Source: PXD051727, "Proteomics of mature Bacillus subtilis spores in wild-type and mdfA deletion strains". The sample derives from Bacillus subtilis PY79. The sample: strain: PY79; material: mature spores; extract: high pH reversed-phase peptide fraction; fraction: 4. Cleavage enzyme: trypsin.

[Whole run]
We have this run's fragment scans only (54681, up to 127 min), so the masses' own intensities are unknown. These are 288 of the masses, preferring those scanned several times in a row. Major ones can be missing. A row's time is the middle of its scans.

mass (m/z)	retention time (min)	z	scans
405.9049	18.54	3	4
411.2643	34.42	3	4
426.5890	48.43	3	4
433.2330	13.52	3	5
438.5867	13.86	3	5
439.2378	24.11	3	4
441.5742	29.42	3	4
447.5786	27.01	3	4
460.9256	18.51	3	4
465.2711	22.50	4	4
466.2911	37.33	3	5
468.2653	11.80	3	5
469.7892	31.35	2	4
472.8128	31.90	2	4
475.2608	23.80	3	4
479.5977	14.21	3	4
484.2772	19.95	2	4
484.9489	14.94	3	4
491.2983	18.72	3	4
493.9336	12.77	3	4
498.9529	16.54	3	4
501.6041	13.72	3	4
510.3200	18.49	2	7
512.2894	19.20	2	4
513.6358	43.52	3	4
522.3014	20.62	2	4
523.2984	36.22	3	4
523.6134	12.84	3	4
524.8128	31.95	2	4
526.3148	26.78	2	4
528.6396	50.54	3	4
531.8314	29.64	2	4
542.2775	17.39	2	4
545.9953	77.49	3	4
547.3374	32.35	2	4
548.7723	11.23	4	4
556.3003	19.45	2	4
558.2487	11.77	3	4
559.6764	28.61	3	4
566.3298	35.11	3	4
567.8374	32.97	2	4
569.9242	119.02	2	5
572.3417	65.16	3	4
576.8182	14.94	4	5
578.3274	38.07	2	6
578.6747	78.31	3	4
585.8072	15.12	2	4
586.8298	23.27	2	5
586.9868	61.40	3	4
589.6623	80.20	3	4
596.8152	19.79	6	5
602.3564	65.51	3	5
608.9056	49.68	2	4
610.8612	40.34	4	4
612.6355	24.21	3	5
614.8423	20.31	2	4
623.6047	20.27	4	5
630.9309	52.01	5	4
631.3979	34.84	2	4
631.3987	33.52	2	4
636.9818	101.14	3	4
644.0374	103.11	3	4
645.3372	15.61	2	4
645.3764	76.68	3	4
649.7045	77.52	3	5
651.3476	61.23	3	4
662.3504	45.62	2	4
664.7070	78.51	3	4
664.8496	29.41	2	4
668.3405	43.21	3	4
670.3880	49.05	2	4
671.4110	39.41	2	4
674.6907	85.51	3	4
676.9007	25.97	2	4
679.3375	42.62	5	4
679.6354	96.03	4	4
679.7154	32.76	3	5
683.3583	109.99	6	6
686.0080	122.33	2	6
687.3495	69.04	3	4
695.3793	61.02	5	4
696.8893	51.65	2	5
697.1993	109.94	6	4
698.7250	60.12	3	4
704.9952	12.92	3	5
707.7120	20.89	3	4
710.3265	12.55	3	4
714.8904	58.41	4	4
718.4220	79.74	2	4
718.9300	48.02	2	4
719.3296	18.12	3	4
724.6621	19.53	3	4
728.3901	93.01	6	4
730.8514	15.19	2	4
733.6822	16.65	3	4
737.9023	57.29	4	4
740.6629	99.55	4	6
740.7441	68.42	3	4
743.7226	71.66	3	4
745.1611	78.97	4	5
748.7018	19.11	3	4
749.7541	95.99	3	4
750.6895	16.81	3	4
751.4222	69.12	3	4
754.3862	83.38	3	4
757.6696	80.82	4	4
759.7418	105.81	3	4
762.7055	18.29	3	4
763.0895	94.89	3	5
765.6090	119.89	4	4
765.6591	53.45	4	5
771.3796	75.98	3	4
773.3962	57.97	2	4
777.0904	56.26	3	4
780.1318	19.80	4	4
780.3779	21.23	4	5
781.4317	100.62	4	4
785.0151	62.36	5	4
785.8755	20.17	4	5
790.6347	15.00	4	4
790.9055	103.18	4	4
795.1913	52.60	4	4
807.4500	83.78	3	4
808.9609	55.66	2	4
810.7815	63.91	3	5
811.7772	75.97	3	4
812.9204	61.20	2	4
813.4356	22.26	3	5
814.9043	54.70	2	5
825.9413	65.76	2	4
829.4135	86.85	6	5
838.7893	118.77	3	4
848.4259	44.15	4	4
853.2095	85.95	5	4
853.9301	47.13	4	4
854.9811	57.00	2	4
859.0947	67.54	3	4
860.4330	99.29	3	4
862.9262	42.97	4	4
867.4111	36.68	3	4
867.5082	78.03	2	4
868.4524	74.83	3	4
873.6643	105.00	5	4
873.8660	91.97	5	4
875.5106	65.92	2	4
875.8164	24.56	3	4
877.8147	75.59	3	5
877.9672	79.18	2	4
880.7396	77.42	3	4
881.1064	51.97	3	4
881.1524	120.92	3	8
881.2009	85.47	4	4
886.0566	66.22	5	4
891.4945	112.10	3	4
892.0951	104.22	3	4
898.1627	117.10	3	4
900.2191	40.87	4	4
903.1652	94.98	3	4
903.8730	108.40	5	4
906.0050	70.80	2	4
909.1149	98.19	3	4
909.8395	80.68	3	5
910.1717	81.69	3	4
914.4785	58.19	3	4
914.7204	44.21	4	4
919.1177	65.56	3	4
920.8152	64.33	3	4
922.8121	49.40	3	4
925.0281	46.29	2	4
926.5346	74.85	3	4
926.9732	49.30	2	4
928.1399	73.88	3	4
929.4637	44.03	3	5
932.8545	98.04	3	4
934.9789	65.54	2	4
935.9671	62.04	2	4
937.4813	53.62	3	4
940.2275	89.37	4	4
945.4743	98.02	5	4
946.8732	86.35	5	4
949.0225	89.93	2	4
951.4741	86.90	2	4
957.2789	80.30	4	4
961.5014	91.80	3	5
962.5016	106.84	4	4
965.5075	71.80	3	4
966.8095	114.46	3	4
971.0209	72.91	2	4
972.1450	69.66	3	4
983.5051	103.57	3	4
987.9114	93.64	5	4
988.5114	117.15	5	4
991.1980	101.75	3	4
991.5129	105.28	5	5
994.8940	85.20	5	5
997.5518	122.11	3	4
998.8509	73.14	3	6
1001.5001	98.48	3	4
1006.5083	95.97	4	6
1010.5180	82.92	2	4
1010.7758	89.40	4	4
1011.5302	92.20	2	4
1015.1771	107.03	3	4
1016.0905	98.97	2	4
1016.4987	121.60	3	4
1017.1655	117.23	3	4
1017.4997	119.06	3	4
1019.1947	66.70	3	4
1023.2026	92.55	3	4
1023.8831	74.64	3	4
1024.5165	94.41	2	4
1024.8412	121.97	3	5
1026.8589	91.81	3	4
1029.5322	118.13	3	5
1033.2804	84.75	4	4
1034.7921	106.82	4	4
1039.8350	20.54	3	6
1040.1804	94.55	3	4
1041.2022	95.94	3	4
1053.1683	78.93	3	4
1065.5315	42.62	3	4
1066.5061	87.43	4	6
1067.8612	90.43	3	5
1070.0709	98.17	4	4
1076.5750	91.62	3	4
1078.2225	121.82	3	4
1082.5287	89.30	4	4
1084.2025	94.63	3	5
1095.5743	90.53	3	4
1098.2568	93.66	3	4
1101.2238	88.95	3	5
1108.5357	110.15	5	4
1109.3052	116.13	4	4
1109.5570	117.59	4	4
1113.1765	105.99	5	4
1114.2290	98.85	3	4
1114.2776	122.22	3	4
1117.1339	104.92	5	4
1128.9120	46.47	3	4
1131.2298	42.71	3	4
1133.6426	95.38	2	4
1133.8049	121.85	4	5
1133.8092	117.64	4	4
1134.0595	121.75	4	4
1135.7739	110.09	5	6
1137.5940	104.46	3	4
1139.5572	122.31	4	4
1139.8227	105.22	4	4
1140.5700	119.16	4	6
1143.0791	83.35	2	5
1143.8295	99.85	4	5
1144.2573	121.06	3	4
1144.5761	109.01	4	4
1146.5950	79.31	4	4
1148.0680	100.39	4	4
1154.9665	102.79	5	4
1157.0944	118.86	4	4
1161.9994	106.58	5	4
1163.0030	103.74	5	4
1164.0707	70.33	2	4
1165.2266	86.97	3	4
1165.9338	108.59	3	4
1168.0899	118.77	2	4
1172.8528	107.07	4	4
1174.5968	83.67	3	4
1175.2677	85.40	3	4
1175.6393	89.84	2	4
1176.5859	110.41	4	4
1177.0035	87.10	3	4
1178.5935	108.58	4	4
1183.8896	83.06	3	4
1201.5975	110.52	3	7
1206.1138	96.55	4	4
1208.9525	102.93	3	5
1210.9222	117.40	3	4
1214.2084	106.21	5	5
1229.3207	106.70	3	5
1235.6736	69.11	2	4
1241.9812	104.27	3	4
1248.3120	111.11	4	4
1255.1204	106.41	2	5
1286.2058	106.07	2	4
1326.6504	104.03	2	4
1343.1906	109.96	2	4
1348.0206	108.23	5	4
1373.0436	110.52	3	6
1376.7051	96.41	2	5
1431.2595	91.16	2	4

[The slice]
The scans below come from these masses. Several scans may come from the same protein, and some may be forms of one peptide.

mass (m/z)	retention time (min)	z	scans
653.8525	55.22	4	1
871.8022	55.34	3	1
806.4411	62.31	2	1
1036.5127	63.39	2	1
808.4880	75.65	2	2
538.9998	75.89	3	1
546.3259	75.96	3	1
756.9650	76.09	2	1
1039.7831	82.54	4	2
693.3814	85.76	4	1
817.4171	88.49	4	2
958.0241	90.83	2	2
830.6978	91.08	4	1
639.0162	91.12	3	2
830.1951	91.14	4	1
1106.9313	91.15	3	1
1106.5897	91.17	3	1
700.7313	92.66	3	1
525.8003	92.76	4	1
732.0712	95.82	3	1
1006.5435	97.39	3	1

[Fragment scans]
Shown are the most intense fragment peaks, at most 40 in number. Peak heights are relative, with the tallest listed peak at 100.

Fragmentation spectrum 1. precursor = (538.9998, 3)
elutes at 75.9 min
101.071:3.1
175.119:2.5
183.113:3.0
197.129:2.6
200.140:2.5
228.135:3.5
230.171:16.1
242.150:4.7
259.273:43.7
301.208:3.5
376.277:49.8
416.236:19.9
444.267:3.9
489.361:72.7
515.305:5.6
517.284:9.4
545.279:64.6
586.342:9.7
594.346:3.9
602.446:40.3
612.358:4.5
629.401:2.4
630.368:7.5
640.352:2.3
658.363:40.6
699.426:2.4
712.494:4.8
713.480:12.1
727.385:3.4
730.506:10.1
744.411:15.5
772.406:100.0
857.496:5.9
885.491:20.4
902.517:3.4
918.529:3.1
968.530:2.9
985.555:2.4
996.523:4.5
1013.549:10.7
Identified fragments:
376.277 → y_1
489.361 → y_2
602.446 → y_3
730.506 → y_4
301.208 → b_1
416.236 → b_2
545.279 → b_3
658.363 → b_4
772.406 → b_5
885.491 → b_6
1013.549 → b_7
712.494 → y_4-H2O
713.480 → y_4-NH3
640.352 → b_4-H2O
996.523 → b_7-NH3
517.284 → a_3
630.368 → a_4
744.411 → a_5
857.496 → a_6
985.555 → a_7
200.140 → int LN-CO
228.135 → int LN
242.150 → int LQ
101.071 → immonium Q
230.171 → whole tag
Peptide candidates: {"(tmt)-ADELNLQILK(tmt)": "99%"}

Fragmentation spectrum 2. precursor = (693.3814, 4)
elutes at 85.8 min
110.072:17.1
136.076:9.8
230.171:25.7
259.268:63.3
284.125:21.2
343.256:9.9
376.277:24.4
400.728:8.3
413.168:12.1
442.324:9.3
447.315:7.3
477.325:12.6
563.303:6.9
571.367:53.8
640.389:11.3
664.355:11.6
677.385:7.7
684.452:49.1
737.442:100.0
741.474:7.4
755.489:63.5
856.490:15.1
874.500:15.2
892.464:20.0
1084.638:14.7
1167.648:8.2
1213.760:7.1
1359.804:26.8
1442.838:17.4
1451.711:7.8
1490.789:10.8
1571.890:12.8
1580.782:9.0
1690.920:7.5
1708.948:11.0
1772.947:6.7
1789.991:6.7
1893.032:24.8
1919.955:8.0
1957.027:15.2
Identified fragments:
376.277 → y_1
477.325 → y_2
640.389 → y_3
737.442 → y_4
874.500 → y_5
1084.638 → y_7
1490.789 → y_10
343.256 → b_1
442.324 → b_2
571.367 → b_3
684.452 → b_4
755.489 → b_5
1167.648 → b_9
856.490 → y_5-H2O
284.125 → int PAD
413.168 → int PADE
110.072 → immonium H
136.076 → immonium Y
230.171 → whole tag
Peptide candidates: {"(tmt)-LVELAPADELYENPLHPYTK(tmt)": "99%"}

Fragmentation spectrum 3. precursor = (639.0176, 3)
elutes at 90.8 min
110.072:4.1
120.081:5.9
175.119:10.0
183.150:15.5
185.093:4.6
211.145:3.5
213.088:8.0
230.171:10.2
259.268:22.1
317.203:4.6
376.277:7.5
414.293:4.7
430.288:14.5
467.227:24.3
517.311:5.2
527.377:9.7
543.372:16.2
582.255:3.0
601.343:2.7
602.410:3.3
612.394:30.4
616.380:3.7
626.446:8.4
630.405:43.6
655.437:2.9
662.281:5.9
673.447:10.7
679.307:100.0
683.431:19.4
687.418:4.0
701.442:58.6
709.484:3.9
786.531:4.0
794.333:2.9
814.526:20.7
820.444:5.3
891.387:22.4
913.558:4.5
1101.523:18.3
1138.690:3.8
Identified fragments:
175.119 → y_1
467.227 → y_3
582.255 → y_4
679.307 → y_5
794.333 → y_6
891.387 → y_7
1101.523 → y_9
317.203 → b_1
430.288 → b_2
543.372 → b_3
630.405 → b_4
701.442 → b_5
814.526 → b_6
662.281 → y_5-NH3
612.394 → b_4-H2O
683.431 → b_5-H2O
602.410 → a_4
673.447 → a_5
786.531 → a_6
183.150 → int IP-CO
185.093 → int PD-CO
211.145 → int IP
213.088 → int PD
230.171 → whole tag
Peptide candidates: {"(tmt)-SLLSAIPLPDPDYER": "99%"}

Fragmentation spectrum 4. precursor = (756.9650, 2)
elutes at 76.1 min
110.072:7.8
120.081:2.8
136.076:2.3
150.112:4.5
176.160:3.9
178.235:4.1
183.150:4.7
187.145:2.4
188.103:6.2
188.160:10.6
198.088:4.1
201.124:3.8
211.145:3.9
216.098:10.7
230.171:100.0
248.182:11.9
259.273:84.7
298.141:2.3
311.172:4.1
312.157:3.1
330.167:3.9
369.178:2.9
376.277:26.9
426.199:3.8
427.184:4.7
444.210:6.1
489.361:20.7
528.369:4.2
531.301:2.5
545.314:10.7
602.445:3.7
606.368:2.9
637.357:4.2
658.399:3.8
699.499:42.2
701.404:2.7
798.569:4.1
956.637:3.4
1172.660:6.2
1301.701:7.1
Identified fragments:
376.277 → y_1
489.361 → y_2
602.445 → y_3
699.499 → y_4
798.569 → y_5
956.637 → y_7
216.098 → b_2
444.210 → b_4
198.088 → b_2-H2O
311.172 → b_3-H2O
312.157 → b_3-NH3
426.199 → b_4-H2O
427.184 → b_4-NH3
188.103 → a_2
330.167 → int TLD
230.171 → whole tag
Peptide candidates: {"NTLDISAVPILK(tmt)": "99%"}

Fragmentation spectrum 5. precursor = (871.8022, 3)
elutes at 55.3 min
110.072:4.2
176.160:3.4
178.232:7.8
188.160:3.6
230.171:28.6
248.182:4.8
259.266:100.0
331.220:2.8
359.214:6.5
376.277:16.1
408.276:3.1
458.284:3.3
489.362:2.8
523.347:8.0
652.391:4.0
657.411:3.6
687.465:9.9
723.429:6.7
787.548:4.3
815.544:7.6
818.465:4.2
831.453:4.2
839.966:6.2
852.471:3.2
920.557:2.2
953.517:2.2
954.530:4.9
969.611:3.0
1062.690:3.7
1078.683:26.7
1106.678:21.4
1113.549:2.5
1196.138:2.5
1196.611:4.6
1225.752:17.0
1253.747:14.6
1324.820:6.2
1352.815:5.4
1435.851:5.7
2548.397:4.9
Identified fragments:
376.277 → y_1
523.347 → y_2
652.391 → y_3
723.429 → y_4
852.471 → y_5
953.517 → y_6
1113.549 → y_7
359.214 → b_1
458.284 → b_2
815.544 → b_3
408.276 → b_3(2+)
969.611 → b_5
1106.678 → b_6
1253.747 → b_7
1352.815 → b_8
1435.851 → b_9-CH4SO
331.220 → a_1
787.548 → a_3
1078.683 → a_6
1225.752 → a_7
1324.820 → a_8
110.072 → immonium H
230.171 → whole tag
Peptide candidates: {"(tmt)-EVK(tmt)PGHFVM(ox)C(cam)TEAEFK(tmt) at M+1": "99%"}

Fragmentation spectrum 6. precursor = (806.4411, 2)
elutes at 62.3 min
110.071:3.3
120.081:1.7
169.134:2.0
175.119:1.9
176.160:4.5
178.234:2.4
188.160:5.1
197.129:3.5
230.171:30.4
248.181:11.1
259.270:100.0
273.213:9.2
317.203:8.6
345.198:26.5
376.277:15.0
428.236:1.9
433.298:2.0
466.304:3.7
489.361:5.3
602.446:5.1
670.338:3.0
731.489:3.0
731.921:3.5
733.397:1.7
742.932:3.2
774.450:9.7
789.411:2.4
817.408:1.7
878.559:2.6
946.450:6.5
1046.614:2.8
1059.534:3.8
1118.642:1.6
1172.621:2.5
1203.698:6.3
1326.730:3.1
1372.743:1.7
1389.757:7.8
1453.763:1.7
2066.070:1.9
Identified fragments:
376.277 → y_1
489.361 → y_2
602.446 → y_3
731.489 → y_4
878.559 → y_5
345.198 → b_1
1203.698 → y_8-CH4SO
428.236 → b_2-CH4SO
670.338 → b_4-CH4SO
817.408 → b_5-CH4SO
946.450 → b_6-CH4SO
1059.534 → b_7-CH4SO
1172.621 → b_8-CH4SO
317.203 → a_1
774.450 → precursor-CH4SO(2+)
120.081 → immonium F
230.171 → whole tag
Peptide candidates: {"(tmt)-N(deam)M(ox)QNFELLK(tmt)": "98%"}

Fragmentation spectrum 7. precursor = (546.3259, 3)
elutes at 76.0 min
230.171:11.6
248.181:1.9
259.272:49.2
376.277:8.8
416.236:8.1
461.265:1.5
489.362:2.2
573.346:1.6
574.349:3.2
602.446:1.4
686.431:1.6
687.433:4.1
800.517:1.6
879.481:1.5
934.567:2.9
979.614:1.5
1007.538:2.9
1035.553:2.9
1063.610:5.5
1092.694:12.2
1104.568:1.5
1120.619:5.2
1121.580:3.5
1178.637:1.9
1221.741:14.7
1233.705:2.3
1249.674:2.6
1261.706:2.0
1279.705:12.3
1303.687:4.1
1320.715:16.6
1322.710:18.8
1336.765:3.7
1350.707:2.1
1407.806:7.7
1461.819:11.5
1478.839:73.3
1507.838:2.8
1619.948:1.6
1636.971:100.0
Identified fragments: no ion series assigned
Peptide candidates: not identified

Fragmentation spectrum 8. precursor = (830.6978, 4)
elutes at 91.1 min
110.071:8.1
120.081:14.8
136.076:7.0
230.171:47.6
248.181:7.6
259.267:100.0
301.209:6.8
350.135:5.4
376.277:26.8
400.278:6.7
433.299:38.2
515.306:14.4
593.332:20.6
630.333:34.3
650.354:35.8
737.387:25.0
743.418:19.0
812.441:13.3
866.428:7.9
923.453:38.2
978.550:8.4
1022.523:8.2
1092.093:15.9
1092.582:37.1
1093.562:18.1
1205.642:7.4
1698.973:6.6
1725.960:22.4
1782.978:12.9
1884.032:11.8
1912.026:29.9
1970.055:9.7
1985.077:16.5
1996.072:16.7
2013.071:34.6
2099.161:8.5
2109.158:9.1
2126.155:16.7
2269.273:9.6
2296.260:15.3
Identified fragments:
376.277 → y_1
433.299 → y_2
593.332 → y_3
650.354 → y_4
737.387 → y_5
866.428 → y_6
923.453 → y_7
1022.523 → y_8
301.209 → b_1
400.278 → b_2
515.306 → b_3
630.333 → b_4
743.418 → b_5
1205.642 → b_9
1725.960 → b_11
1782.978 → b_12
1912.026 → b_13
2013.071 → b_14
2126.155 → b_15
1092.093 → b_16(2+)
2296.260 → b_17
812.441 → b_6-H2O
1884.032 → a_13
1985.077 → a_14
350.135 → int SFD
120.081 → immonium F
136.076 → immonium Y
230.171 → whole tag
Peptide candidates: {"(tmt)-AVDDLSFDIYK(tmt)GETLGLVGESGC(cam)GK(tmt) at M+2": "99%"}

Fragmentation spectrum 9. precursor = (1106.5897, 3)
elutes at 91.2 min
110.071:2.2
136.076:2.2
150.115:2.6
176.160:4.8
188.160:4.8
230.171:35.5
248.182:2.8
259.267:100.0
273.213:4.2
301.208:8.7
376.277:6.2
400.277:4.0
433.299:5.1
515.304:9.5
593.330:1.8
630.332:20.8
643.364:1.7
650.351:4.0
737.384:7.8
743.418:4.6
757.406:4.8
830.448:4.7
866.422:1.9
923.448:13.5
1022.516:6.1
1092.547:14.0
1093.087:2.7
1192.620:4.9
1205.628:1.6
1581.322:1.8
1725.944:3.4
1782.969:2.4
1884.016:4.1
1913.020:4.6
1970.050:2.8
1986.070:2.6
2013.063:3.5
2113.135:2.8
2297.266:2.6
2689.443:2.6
Identified fragments:
376.277 → y_1
433.299 → y_2
593.330 → y_3
650.351 → y_4
737.384 → y_5
866.422 → y_6
923.448 → y_7
1022.516 → y_8
1192.620 → y_10
2113.135 → y_16
301.208 → b_1
400.277 → b_2
515.304 → b_3
630.332 → b_4
743.418 → b_5
830.448 → b_6
1092.547 → b_8
1205.628 → b_9
1725.944 → b_11
1782.969 → b_12
2013.063 → b_14
273.213 → a_1
136.076 → immonium Y
230.171 → whole tag
Peptide candidates: {"(tmt)-AVDDLSFDIYK(tmt)GETLGLVGESGC(cam)GK(tmt)": "99%"}

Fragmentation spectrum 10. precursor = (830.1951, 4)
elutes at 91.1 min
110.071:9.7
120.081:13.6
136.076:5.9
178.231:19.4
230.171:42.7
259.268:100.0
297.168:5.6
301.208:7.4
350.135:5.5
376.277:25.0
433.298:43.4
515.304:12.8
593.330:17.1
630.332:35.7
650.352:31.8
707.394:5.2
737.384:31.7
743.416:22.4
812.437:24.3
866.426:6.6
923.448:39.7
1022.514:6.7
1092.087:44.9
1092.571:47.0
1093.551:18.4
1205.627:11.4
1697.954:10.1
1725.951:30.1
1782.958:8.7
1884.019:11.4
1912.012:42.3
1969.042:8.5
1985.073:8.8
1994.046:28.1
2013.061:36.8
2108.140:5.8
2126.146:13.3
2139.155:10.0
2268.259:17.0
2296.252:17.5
The same neutral mass as scan 9, at another charge and at about the same time. Shared peaks include scan 9's y_1, y_2, y_3, y_4, y_5, y_6, y_7 and y_8.
Identified fragments:
376.277 → y_1
433.298 → y_2
593.330 → y_3
297.168 → y_3(2+)
650.352 → y_4
737.384 → y_5
866.426 → y_6
923.448 → y_7
1022.514 → y_8
301.208 → b_1
515.304 → b_3
630.332 → b_4
743.416 → b_5
1205.627 → b_9
1725.951 → b_11
1782.958 → b_12
1912.012 → b_13
2013.061 → b_14
2126.146 → b_15
1092.087 → b_16(2+)
2296.252 → b_17
812.437 → b_6-H2O
2108.140 → b_15-H2O
1697.954 → a_11
1884.019 → a_13
1985.073 → a_14
2268.259 → a_17
350.135 → int SFD
707.394 → int YK(tmt)GE
120.081 → immonium F
136.076 → immonium Y
230.171 → whole tag
Peptide candidates: {"(tmt)-AVDDLSFDIYK(tmt)GETLGLVGESGC(cam)GK(tmt)": "99%"}

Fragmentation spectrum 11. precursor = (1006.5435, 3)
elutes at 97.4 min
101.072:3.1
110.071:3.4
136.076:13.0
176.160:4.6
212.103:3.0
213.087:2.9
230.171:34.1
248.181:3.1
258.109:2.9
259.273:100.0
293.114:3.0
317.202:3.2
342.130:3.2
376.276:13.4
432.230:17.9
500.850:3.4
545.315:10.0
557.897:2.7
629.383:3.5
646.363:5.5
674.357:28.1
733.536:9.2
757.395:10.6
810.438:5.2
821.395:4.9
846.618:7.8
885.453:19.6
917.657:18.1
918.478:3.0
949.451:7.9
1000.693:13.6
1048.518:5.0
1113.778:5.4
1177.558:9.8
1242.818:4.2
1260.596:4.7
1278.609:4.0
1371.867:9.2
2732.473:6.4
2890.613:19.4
Identified fragments: no ion series assigned
Peptide candidates: no confident match
Some peaks fit a peptide that may have been co-isolated: (tmt)-SDLEM(ox)QYETLQEELM(ox)ALK(tmt)K(tmt)/3 at m/z 1006.87, with y_1 376.276, b_2 432.230, b_3 545.315, b_4 674.357, y_2 733.536, b_5 821.395, y_3 846.618, y_4 917.657, b_6 949.451

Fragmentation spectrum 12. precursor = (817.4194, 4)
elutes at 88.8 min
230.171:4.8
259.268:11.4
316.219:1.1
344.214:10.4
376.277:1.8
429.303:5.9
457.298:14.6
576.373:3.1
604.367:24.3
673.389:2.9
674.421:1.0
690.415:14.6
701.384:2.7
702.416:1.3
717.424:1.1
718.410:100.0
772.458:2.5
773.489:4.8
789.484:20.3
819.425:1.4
Identified fragments:
376.277 → y_1
773.489 → y_4
819.425 → b_5
230.171 → whole tag
Peptide candidates: {"(tmt)-TM(ox)LNNIIEN(deam)NDGPFENSTIQHIFK(tmt) at M+2": "15%", "(tmt)-TM(ox)LNNIIENN(deam)DGPFENSTIQHIFK(tmt) at M+2": "15%", "(tmt)-TM(ox)LNNIIENNDGPFEN(deam)STIQHIFK(tmt) at M+2": "15%"}

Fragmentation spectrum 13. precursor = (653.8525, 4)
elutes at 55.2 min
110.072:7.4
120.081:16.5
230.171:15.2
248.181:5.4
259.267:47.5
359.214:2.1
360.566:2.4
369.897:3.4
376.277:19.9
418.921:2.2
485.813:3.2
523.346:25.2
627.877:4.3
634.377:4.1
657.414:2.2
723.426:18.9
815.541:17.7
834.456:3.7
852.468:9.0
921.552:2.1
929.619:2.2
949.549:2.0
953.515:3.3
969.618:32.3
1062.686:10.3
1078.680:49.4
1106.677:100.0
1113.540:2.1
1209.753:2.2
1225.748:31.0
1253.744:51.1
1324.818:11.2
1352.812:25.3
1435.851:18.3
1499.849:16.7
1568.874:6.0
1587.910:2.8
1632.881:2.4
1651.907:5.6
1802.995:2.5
Identified fragments:
376.277 → y_1
523.346 → y_2
723.426 → y_4
852.468 → y_5
953.515 → y_6
1113.540 → y_7
359.214 → b_1
815.541 → b_3
969.618 → b_5
1106.677 → b_6
1253.744 → b_7
1352.812 → b_8
1499.849 → b_9
634.377 → y_3-H2O
834.456 → y_5-H2O
1435.851 → b_9-CH4SO
1078.680 → a_6
1225.748 → a_7
1324.818 → a_8
110.072 → immonium H
120.081 → immonium F
230.171 → whole tag
Peptide candidates: {"(tmt)-EVK(tmt)PGHFVM(ox)C(cam)TEAEFK(tmt)": "99%"}

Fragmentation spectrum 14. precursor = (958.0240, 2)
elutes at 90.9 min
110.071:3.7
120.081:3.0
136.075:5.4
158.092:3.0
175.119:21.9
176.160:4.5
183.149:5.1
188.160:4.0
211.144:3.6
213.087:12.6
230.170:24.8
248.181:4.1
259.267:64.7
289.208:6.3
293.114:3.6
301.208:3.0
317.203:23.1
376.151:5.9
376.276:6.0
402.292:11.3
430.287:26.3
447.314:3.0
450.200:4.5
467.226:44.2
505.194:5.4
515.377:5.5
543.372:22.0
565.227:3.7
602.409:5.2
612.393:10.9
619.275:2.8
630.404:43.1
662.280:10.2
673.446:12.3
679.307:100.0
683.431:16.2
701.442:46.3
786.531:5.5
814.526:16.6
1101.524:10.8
Same neutral mass as scan 3, at another charge and at about the same time. Recurring here: scan 3's b_3, b_4, b_5, b_6, y_1, y_3, y_5 and y_9.
Identified fragments:
175.119 → y_1
467.226 → y_3
679.307 → y_5
1101.524 → y_9
317.203 → b_1
430.287 → b_2
543.372 → b_3
630.404 → b_4
701.442 → b_5
814.526 → b_6
158.092 → y_1-NH3
450.200 → y_3-NH3
565.227 → y_4-NH3
662.280 → y_5-NH3
612.393 → b_4-H2O
683.431 → b_5-H2O
289.208 → a_1
402.292 → a_2
515.377 → a_3
602.409 → a_4
673.446 → a_5
786.531 → a_6
183.149 → int IP-CO
211.144 → int IP
213.087 → int PD
293.114 → int YE
376.151 → int PDY
505.194 → int PDYE
136.075 → immonium Y
230.170 → whole tag
Peptide candidates: {"(tmt)-SLLSAIPLPDPDYER": "99%"}

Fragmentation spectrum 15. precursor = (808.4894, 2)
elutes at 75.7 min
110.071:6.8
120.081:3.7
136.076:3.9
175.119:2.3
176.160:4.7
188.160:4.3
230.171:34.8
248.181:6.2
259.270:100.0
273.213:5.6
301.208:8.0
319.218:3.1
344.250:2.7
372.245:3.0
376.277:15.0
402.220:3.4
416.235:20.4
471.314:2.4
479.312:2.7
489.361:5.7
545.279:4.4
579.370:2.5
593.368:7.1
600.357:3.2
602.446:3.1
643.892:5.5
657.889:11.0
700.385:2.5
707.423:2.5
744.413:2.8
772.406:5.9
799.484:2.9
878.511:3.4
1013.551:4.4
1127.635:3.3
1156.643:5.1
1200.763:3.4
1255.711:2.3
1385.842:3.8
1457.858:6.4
Identified fragments:
376.277 → y_1
489.361 → y_2
602.446 → y_3
301.208 → b_1
416.235 → b_2
545.279 → b_3
772.406 → b_5
1013.551 → b_7
273.213 → a_1
744.413 → a_5
799.484 → precursor-NH3(2+)
230.171 → whole tag
Peptide candidates: {"(tmt)-ADELNLQILK(tmt) at M+1": "55%", "(tmt)-ADELNLQ(deam)ILK(tmt)": "35%"}
Deamidation and a 13C precursor both add about 1 Da.

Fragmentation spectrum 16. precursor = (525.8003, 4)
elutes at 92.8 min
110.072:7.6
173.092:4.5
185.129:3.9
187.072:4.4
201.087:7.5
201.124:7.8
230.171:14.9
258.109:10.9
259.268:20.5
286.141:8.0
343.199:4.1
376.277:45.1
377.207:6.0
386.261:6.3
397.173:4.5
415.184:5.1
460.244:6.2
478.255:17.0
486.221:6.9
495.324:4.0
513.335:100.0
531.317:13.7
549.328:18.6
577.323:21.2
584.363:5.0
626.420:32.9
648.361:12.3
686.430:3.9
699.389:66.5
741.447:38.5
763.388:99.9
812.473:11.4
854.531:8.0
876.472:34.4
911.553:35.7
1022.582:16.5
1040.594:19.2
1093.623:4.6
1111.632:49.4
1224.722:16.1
Identified fragments:
376.277 → y_1
513.335 → y_2
626.420 → y_3
741.447 → y_4
854.531 → y_5
911.553 → y_6
1040.594 → y_7
1111.632 → y_8
1224.722 → y_9
377.207 → b_1
478.255 → b_2
577.323 → b_3
648.361 → b_4
763.388 → b_5
876.472 → b_6
495.324 → y_2-H2O
1022.582 → y_7-H2O
1093.623 → y_8-H2O
460.244 → b_2-H2O
584.363 → b_4-CH4SO
699.389 → b_5-CH4SO
812.473 → b_6-CH4SO
549.328 → a_3
173.092 → int AE-CO
185.129 → int IA
187.072 → int AD
201.087 → int AE
201.124 → int TV
258.109 → int AEG
286.141 → int VAD
415.184 → int EGLD
110.072 → immonium H
230.171 → whole tag
Peptide candidates: {"(tmt)-M(ox)TVADIIAEGLDIHK(tmt)": "99%"}

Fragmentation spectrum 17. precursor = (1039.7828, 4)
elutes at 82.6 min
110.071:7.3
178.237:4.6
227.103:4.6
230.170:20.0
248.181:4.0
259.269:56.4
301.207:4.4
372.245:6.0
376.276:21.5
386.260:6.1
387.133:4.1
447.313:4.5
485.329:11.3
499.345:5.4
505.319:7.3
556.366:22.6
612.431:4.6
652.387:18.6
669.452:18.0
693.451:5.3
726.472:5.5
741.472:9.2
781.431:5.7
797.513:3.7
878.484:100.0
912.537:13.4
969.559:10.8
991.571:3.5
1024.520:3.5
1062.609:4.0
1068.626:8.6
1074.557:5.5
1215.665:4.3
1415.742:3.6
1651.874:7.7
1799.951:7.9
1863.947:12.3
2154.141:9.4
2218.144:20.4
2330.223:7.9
Identified fragments:
376.276 → y_1
505.319 → y_2
652.387 → y_3
781.431 → y_4
878.484 → y_5
991.571 → y_6
1062.609 → y_7
301.207 → b_1
372.245 → b_2
485.329 → b_3
556.366 → b_4
669.452 → b_5
726.472 → b_6
797.513 → b_7
912.537 → b_8
969.559 → b_9
1068.626 → b_10
1215.665 → b_11
1415.742 → b_13
1651.874 → b_15
1863.947 → b_17
1024.520 → b_19(2+)
2218.144 → b_21
1799.951 → b_17-CH4SO
2154.141 → b_21-CH4SO
227.103 → int PE
110.071 → immonium H
230.170 → whole tag
Peptide candidates: {"(tmt)-AALAIGADGVM(ox)AEVHPDPSVALSDSAQQM(ox)AIPEFEK(tmt)": "99%"}

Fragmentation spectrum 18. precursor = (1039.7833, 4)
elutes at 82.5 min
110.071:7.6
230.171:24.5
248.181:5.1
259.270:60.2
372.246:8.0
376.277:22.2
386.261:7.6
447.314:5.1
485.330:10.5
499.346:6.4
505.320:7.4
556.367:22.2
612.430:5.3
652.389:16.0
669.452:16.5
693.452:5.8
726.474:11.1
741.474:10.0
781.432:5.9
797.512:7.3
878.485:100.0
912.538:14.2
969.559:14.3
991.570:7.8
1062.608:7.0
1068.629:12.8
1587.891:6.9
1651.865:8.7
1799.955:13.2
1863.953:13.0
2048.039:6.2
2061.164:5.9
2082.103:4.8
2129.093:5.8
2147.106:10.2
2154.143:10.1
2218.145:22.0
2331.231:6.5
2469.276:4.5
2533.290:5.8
Same precursor as scan 17 and at about the same time. Shared peaks include that scan's b_21, y_1, y_2, y_3, y_4, y_5, y_6 and y_7.
Identified fragments:
376.277 → y_1
505.320 → y_2
652.389 → y_3
781.432 → y_4
878.485 → y_5
991.570 → y_6
1062.608 → y_7
372.246 → b_2
485.330 → b_3
556.367 → b_4
669.452 → b_5
726.474 → b_6
797.512 → b_7
912.538 → b_8
969.559 → b_9
1068.629 → b_10
1651.865 → b_15
1863.953 → b_17
2048.039 → b_19
2147.106 → b_20
2218.145 → b_21
2331.231 → b_22
2533.290 → b_24
1799.955 → b_17-CH4SO
2129.093 → b_20-H2O
2154.143 → b_21-CH4SO
2469.276 → b_24-CH4SO
110.071 → immonium H
230.171 → whole tag
Peptide candidates: {"(tmt)-AALAIGADGVM(ox)AEVHPDPSVALSDSAQQM(ox)AIPEFEK(tmt)": "99%"}

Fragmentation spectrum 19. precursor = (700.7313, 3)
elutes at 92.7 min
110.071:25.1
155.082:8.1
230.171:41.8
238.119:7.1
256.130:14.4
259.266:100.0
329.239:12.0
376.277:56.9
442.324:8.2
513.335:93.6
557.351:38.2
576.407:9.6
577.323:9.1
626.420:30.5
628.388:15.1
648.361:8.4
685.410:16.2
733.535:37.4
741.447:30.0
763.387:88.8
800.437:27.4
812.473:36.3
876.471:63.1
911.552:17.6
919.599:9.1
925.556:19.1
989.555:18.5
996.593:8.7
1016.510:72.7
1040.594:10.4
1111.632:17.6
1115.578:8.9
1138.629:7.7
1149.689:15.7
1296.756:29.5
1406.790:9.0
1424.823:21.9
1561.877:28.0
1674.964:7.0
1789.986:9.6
Same neutral mass as scan 16, at another charge and at about the same time. Recurring here: scan 16's b_6, y_1, y_2, y_3, y_4, y_6, y_7 and y_8.
Identified fragments:
376.277 → y_1
513.335 → y_2
626.420 → y_3
741.447 → y_4
911.552 → y_6
1040.594 → y_7
1111.632 → y_8
577.323 → b_3
648.361 → b_4
763.387 → b_5
876.471 → b_6
989.555 → b_7
812.473 → b_6-CH4SO
925.556 → b_7-CH4SO
996.593 → b_8-CH4SO
110.071 → immonium H
230.171 → whole tag
Peptide candidates: {"(tmt)-M(ox)TVADIIAEGLDIHK(tmt)": "99%"}

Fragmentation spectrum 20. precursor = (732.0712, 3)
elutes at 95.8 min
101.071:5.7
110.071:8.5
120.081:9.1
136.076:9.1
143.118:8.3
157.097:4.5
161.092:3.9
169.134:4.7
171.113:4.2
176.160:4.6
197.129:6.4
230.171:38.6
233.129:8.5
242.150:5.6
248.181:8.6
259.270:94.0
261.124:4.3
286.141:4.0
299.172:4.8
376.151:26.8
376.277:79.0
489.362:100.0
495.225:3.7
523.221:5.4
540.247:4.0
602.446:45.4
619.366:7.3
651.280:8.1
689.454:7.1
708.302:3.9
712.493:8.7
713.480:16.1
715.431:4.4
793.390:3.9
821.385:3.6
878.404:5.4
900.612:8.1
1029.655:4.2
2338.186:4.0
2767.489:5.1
Identified fragments:
376.277 → y_1
489.362 → y_2
602.446 → y_3
900.612 → y_6
1029.655 → y_7
286.141 → b_3
712.493 → y_4-H2O
713.480 → y_4-NH3
161.092 → a_2
143.118 → int GL-CO
157.097 → int GV
171.113 → int GL
233.129 → int PY-CO
242.150 → int LQ
261.124 → int PY
299.172 → int QGL
376.151 → int PYD
523.221 → int PYDF
651.280 → int PYDFQ
708.302 → int PYDFQG
101.071 → immonium Q
120.081 → immonium F
136.076 → immonium Y
230.171 → whole tag
Peptide candidates: {"TSPYDFQGLGVEGLQILK(tmt)": "90%"}

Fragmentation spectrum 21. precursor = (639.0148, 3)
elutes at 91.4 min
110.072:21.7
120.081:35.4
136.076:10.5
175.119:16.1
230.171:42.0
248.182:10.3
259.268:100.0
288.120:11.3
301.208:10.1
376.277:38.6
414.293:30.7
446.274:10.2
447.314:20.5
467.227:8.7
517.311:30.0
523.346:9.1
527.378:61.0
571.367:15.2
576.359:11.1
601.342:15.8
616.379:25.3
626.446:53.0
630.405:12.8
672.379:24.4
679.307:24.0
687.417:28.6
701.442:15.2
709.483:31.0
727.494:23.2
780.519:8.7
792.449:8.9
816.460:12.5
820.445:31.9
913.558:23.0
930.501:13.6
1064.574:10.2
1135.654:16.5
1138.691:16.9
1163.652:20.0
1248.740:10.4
The same precursor as scan 3. Recurring here: scan 3's b_4, b_5, y_1, y_3 and y_5.
Identified fragments:
175.119 → y_1
467.227 → y_3
679.307 → y_5
630.405 → b_4
701.442 → b_5
136.076 → immonium Y
230.171 → whole tag
Peptide candidates: {"(tmt)-SLLSAIPLPDPDYER": "90%"}

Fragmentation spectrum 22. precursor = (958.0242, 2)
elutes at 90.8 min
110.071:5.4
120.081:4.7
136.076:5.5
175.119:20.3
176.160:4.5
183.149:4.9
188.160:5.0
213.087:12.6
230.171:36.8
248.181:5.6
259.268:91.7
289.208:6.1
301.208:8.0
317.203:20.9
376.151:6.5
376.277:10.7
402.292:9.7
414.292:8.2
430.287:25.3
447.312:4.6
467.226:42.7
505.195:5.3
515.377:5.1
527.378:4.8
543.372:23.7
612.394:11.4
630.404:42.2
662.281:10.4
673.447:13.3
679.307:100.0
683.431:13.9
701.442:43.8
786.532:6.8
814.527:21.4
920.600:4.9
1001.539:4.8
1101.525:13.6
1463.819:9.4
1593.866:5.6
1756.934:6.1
Same precursor as scan 14 and at about the same time. The peaks in common include scan 14's b_3, b_4, b_5, b_6, y_1, y_3, y_5 and y_9.
Identified fragments:
175.119 → y_1
467.226 → y_3
679.307 → y_5
1101.525 → y_9
317.203 → b_1
430.287 → b_2
543.372 → b_3
630.404 → b_4
701.442 → b_5
814.527 → b_6
662.281 → y_5-NH3
612.394 → b_4-H2O
683.431 → b_5-H2O
1593.866 → b_13-H2O
289.208 → a_1
402.292 → a_2
515.377 → a_3
673.447 → a_5
786.532 → a_6
213.087 → int PD
376.151 → int PDY
505.195 → int PDYE
136.076 → immonium Y
230.171 → whole tag
Peptide candidates: {"(tmt)-SLLSAIPLPDPDYER": "99%"}

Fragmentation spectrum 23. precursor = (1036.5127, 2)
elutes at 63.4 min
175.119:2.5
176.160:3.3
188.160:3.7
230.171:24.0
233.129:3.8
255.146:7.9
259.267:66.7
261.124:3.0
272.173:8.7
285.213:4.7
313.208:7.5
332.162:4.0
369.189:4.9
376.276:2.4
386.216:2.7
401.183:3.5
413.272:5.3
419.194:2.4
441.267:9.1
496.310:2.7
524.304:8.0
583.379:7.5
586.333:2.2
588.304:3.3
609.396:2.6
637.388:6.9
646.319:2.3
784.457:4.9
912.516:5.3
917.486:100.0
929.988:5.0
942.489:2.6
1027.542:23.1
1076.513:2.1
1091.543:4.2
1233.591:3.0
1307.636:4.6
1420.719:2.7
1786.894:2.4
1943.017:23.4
Identified fragments:
175.119 → y_1
272.173 → y_2
386.216 → y_3
586.333 → y_5
917.486 → y_8
1307.636 → y_11
1420.719 → y_12
255.146 → y_2-NH3
369.189 → y_3-NH3
441.267 → b_2-CH4SO
588.304 → b_3-CH4SO
1091.543 → b_7-CH4SO
332.162 → int PYA
419.194 → int PYAS
646.319 → int PYASLN
230.171 → whole tag
Peptide candidates: {"(tmt)-M(ox)QM(ox)IFQDPYASLNPR": "99%"}

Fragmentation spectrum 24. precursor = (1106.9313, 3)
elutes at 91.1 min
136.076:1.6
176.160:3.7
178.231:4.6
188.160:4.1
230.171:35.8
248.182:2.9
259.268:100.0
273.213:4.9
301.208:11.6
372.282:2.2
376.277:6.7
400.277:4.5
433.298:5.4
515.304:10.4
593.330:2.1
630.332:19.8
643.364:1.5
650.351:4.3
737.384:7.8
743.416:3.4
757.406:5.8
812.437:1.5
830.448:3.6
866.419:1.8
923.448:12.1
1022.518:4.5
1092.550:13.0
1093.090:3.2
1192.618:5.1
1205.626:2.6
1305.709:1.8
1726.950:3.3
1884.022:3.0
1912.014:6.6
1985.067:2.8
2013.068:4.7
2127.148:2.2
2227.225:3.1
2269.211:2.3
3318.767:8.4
Identified fragments:
376.277 → y_1
433.298 → y_2
593.330 → y_3
650.351 → y_4
737.384 → y_5
866.419 → y_6
923.448 → y_7
1022.518 → y_8
1192.618 → y_10
1305.709 → y_11
301.208 → b_1
400.277 → b_2
515.304 → b_3
630.332 → b_4
743.416 → b_5
830.448 → b_6
1092.550 → b_8
1205.626 → b_9
1912.014 → b_13
2013.068 → b_14
812.437 → b_6-H2O
273.213 → a_1
372.282 → a_2
1884.022 → a_13
1985.067 → a_14
136.076 → immonium Y
230.171 → whole tag
Peptide candidates: {"(tmt)-AVDDLSFDIYK(tmt)GETLGLVGESGC(cam)GK(tmt) at M+1": "99%"}

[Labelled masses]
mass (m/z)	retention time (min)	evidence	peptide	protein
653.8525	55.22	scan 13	(tmt)-EVK(tmt)PGHFVM(ox)C(cam)TEAEFK(tmt)	oppF
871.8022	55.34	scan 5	(tmt)-EVK(tmt)PGHFVM(ox)C(cam)TEAEFK(tmt) at M+1	oppF
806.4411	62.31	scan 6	(tmt)-N(deam)M(ox)QNFELLK(tmt)	aroA
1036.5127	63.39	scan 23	(tmt)-M(ox)QM(ox)IFQDPYASLNPR	oppF
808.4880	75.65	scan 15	(tmt)-ADELNLQILK(tmt) at M+1 (uncertain)	aroA
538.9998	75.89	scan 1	(tmt)-ADELNLQILK(tmt)	aroA
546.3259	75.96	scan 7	unknown	-
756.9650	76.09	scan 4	NTLDISAVPILK(tmt)	aroA
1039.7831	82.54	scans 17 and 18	(tmt)-AALAIGADGVM(ox)AEVHPDPSVALSDSAQQM(ox)AIPEFEK(tmt)	aroA
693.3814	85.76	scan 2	(tmt)-LVELAPADELYENPLHPYTK(tmt)	oppF
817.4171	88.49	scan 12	(tmt)-TM(ox)LNNIIEN(deam)NDGPFENSTIQHIFK(tmt) at M+2 (only a guess)	aroA, if the peptide is right
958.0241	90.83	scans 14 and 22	(tmt)-SLLSAIPLPDPDYER	oppF
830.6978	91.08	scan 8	(tmt)-AVDDLSFDIYK(tmt)GETLGLVGESGC(cam)GK(tmt) at M+2	oppF
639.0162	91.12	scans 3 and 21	(tmt)-SLLSAIPLPDPDYER	oppF
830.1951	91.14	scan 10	(tmt)-AVDDLSFDIYK(tmt)GETLGLVGESGC(cam)GK(tmt)	oppF
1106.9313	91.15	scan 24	(tmt)-AVDDLSFDIYK(tmt)GETLGLVGESGC(cam)GK(tmt) at M+1	oppF
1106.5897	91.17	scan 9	(tmt)-AVDDLSFDIYK(tmt)GETLGLVGESGC(cam)GK(tmt)	oppF
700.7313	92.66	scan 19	(tmt)-M(ox)TVADIIAEGLDIHK(tmt)	oppF
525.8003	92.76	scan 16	(tmt)-M(ox)TVADIIAEGLDIHK(tmt)	oppF
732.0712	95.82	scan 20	TSPYDFQGLGVEGLQILK(tmt)	aroA
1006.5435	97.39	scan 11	unknown	-

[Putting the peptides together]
- Scans 1, 4, 6, 15, 17, 18 and 20: 5 peptides of Protein AroA(G) (aroA, P39912). These scans cover residues 13-22, 158-175, 211-219, 272-283 and 310-345 of its 358 residues. Scan 12 may belong here too.
- Scans 2, 3, 5, 8, 9, 10, 13, 14, 16, 19, 21, 22, 23 and 24: 6 peptides of Oligopeptide transport ATP-binding protein OppF (oppF, P24137). These scans cover residues 24-48, 89-118, 229-263 and 287-302 of its 305 residues.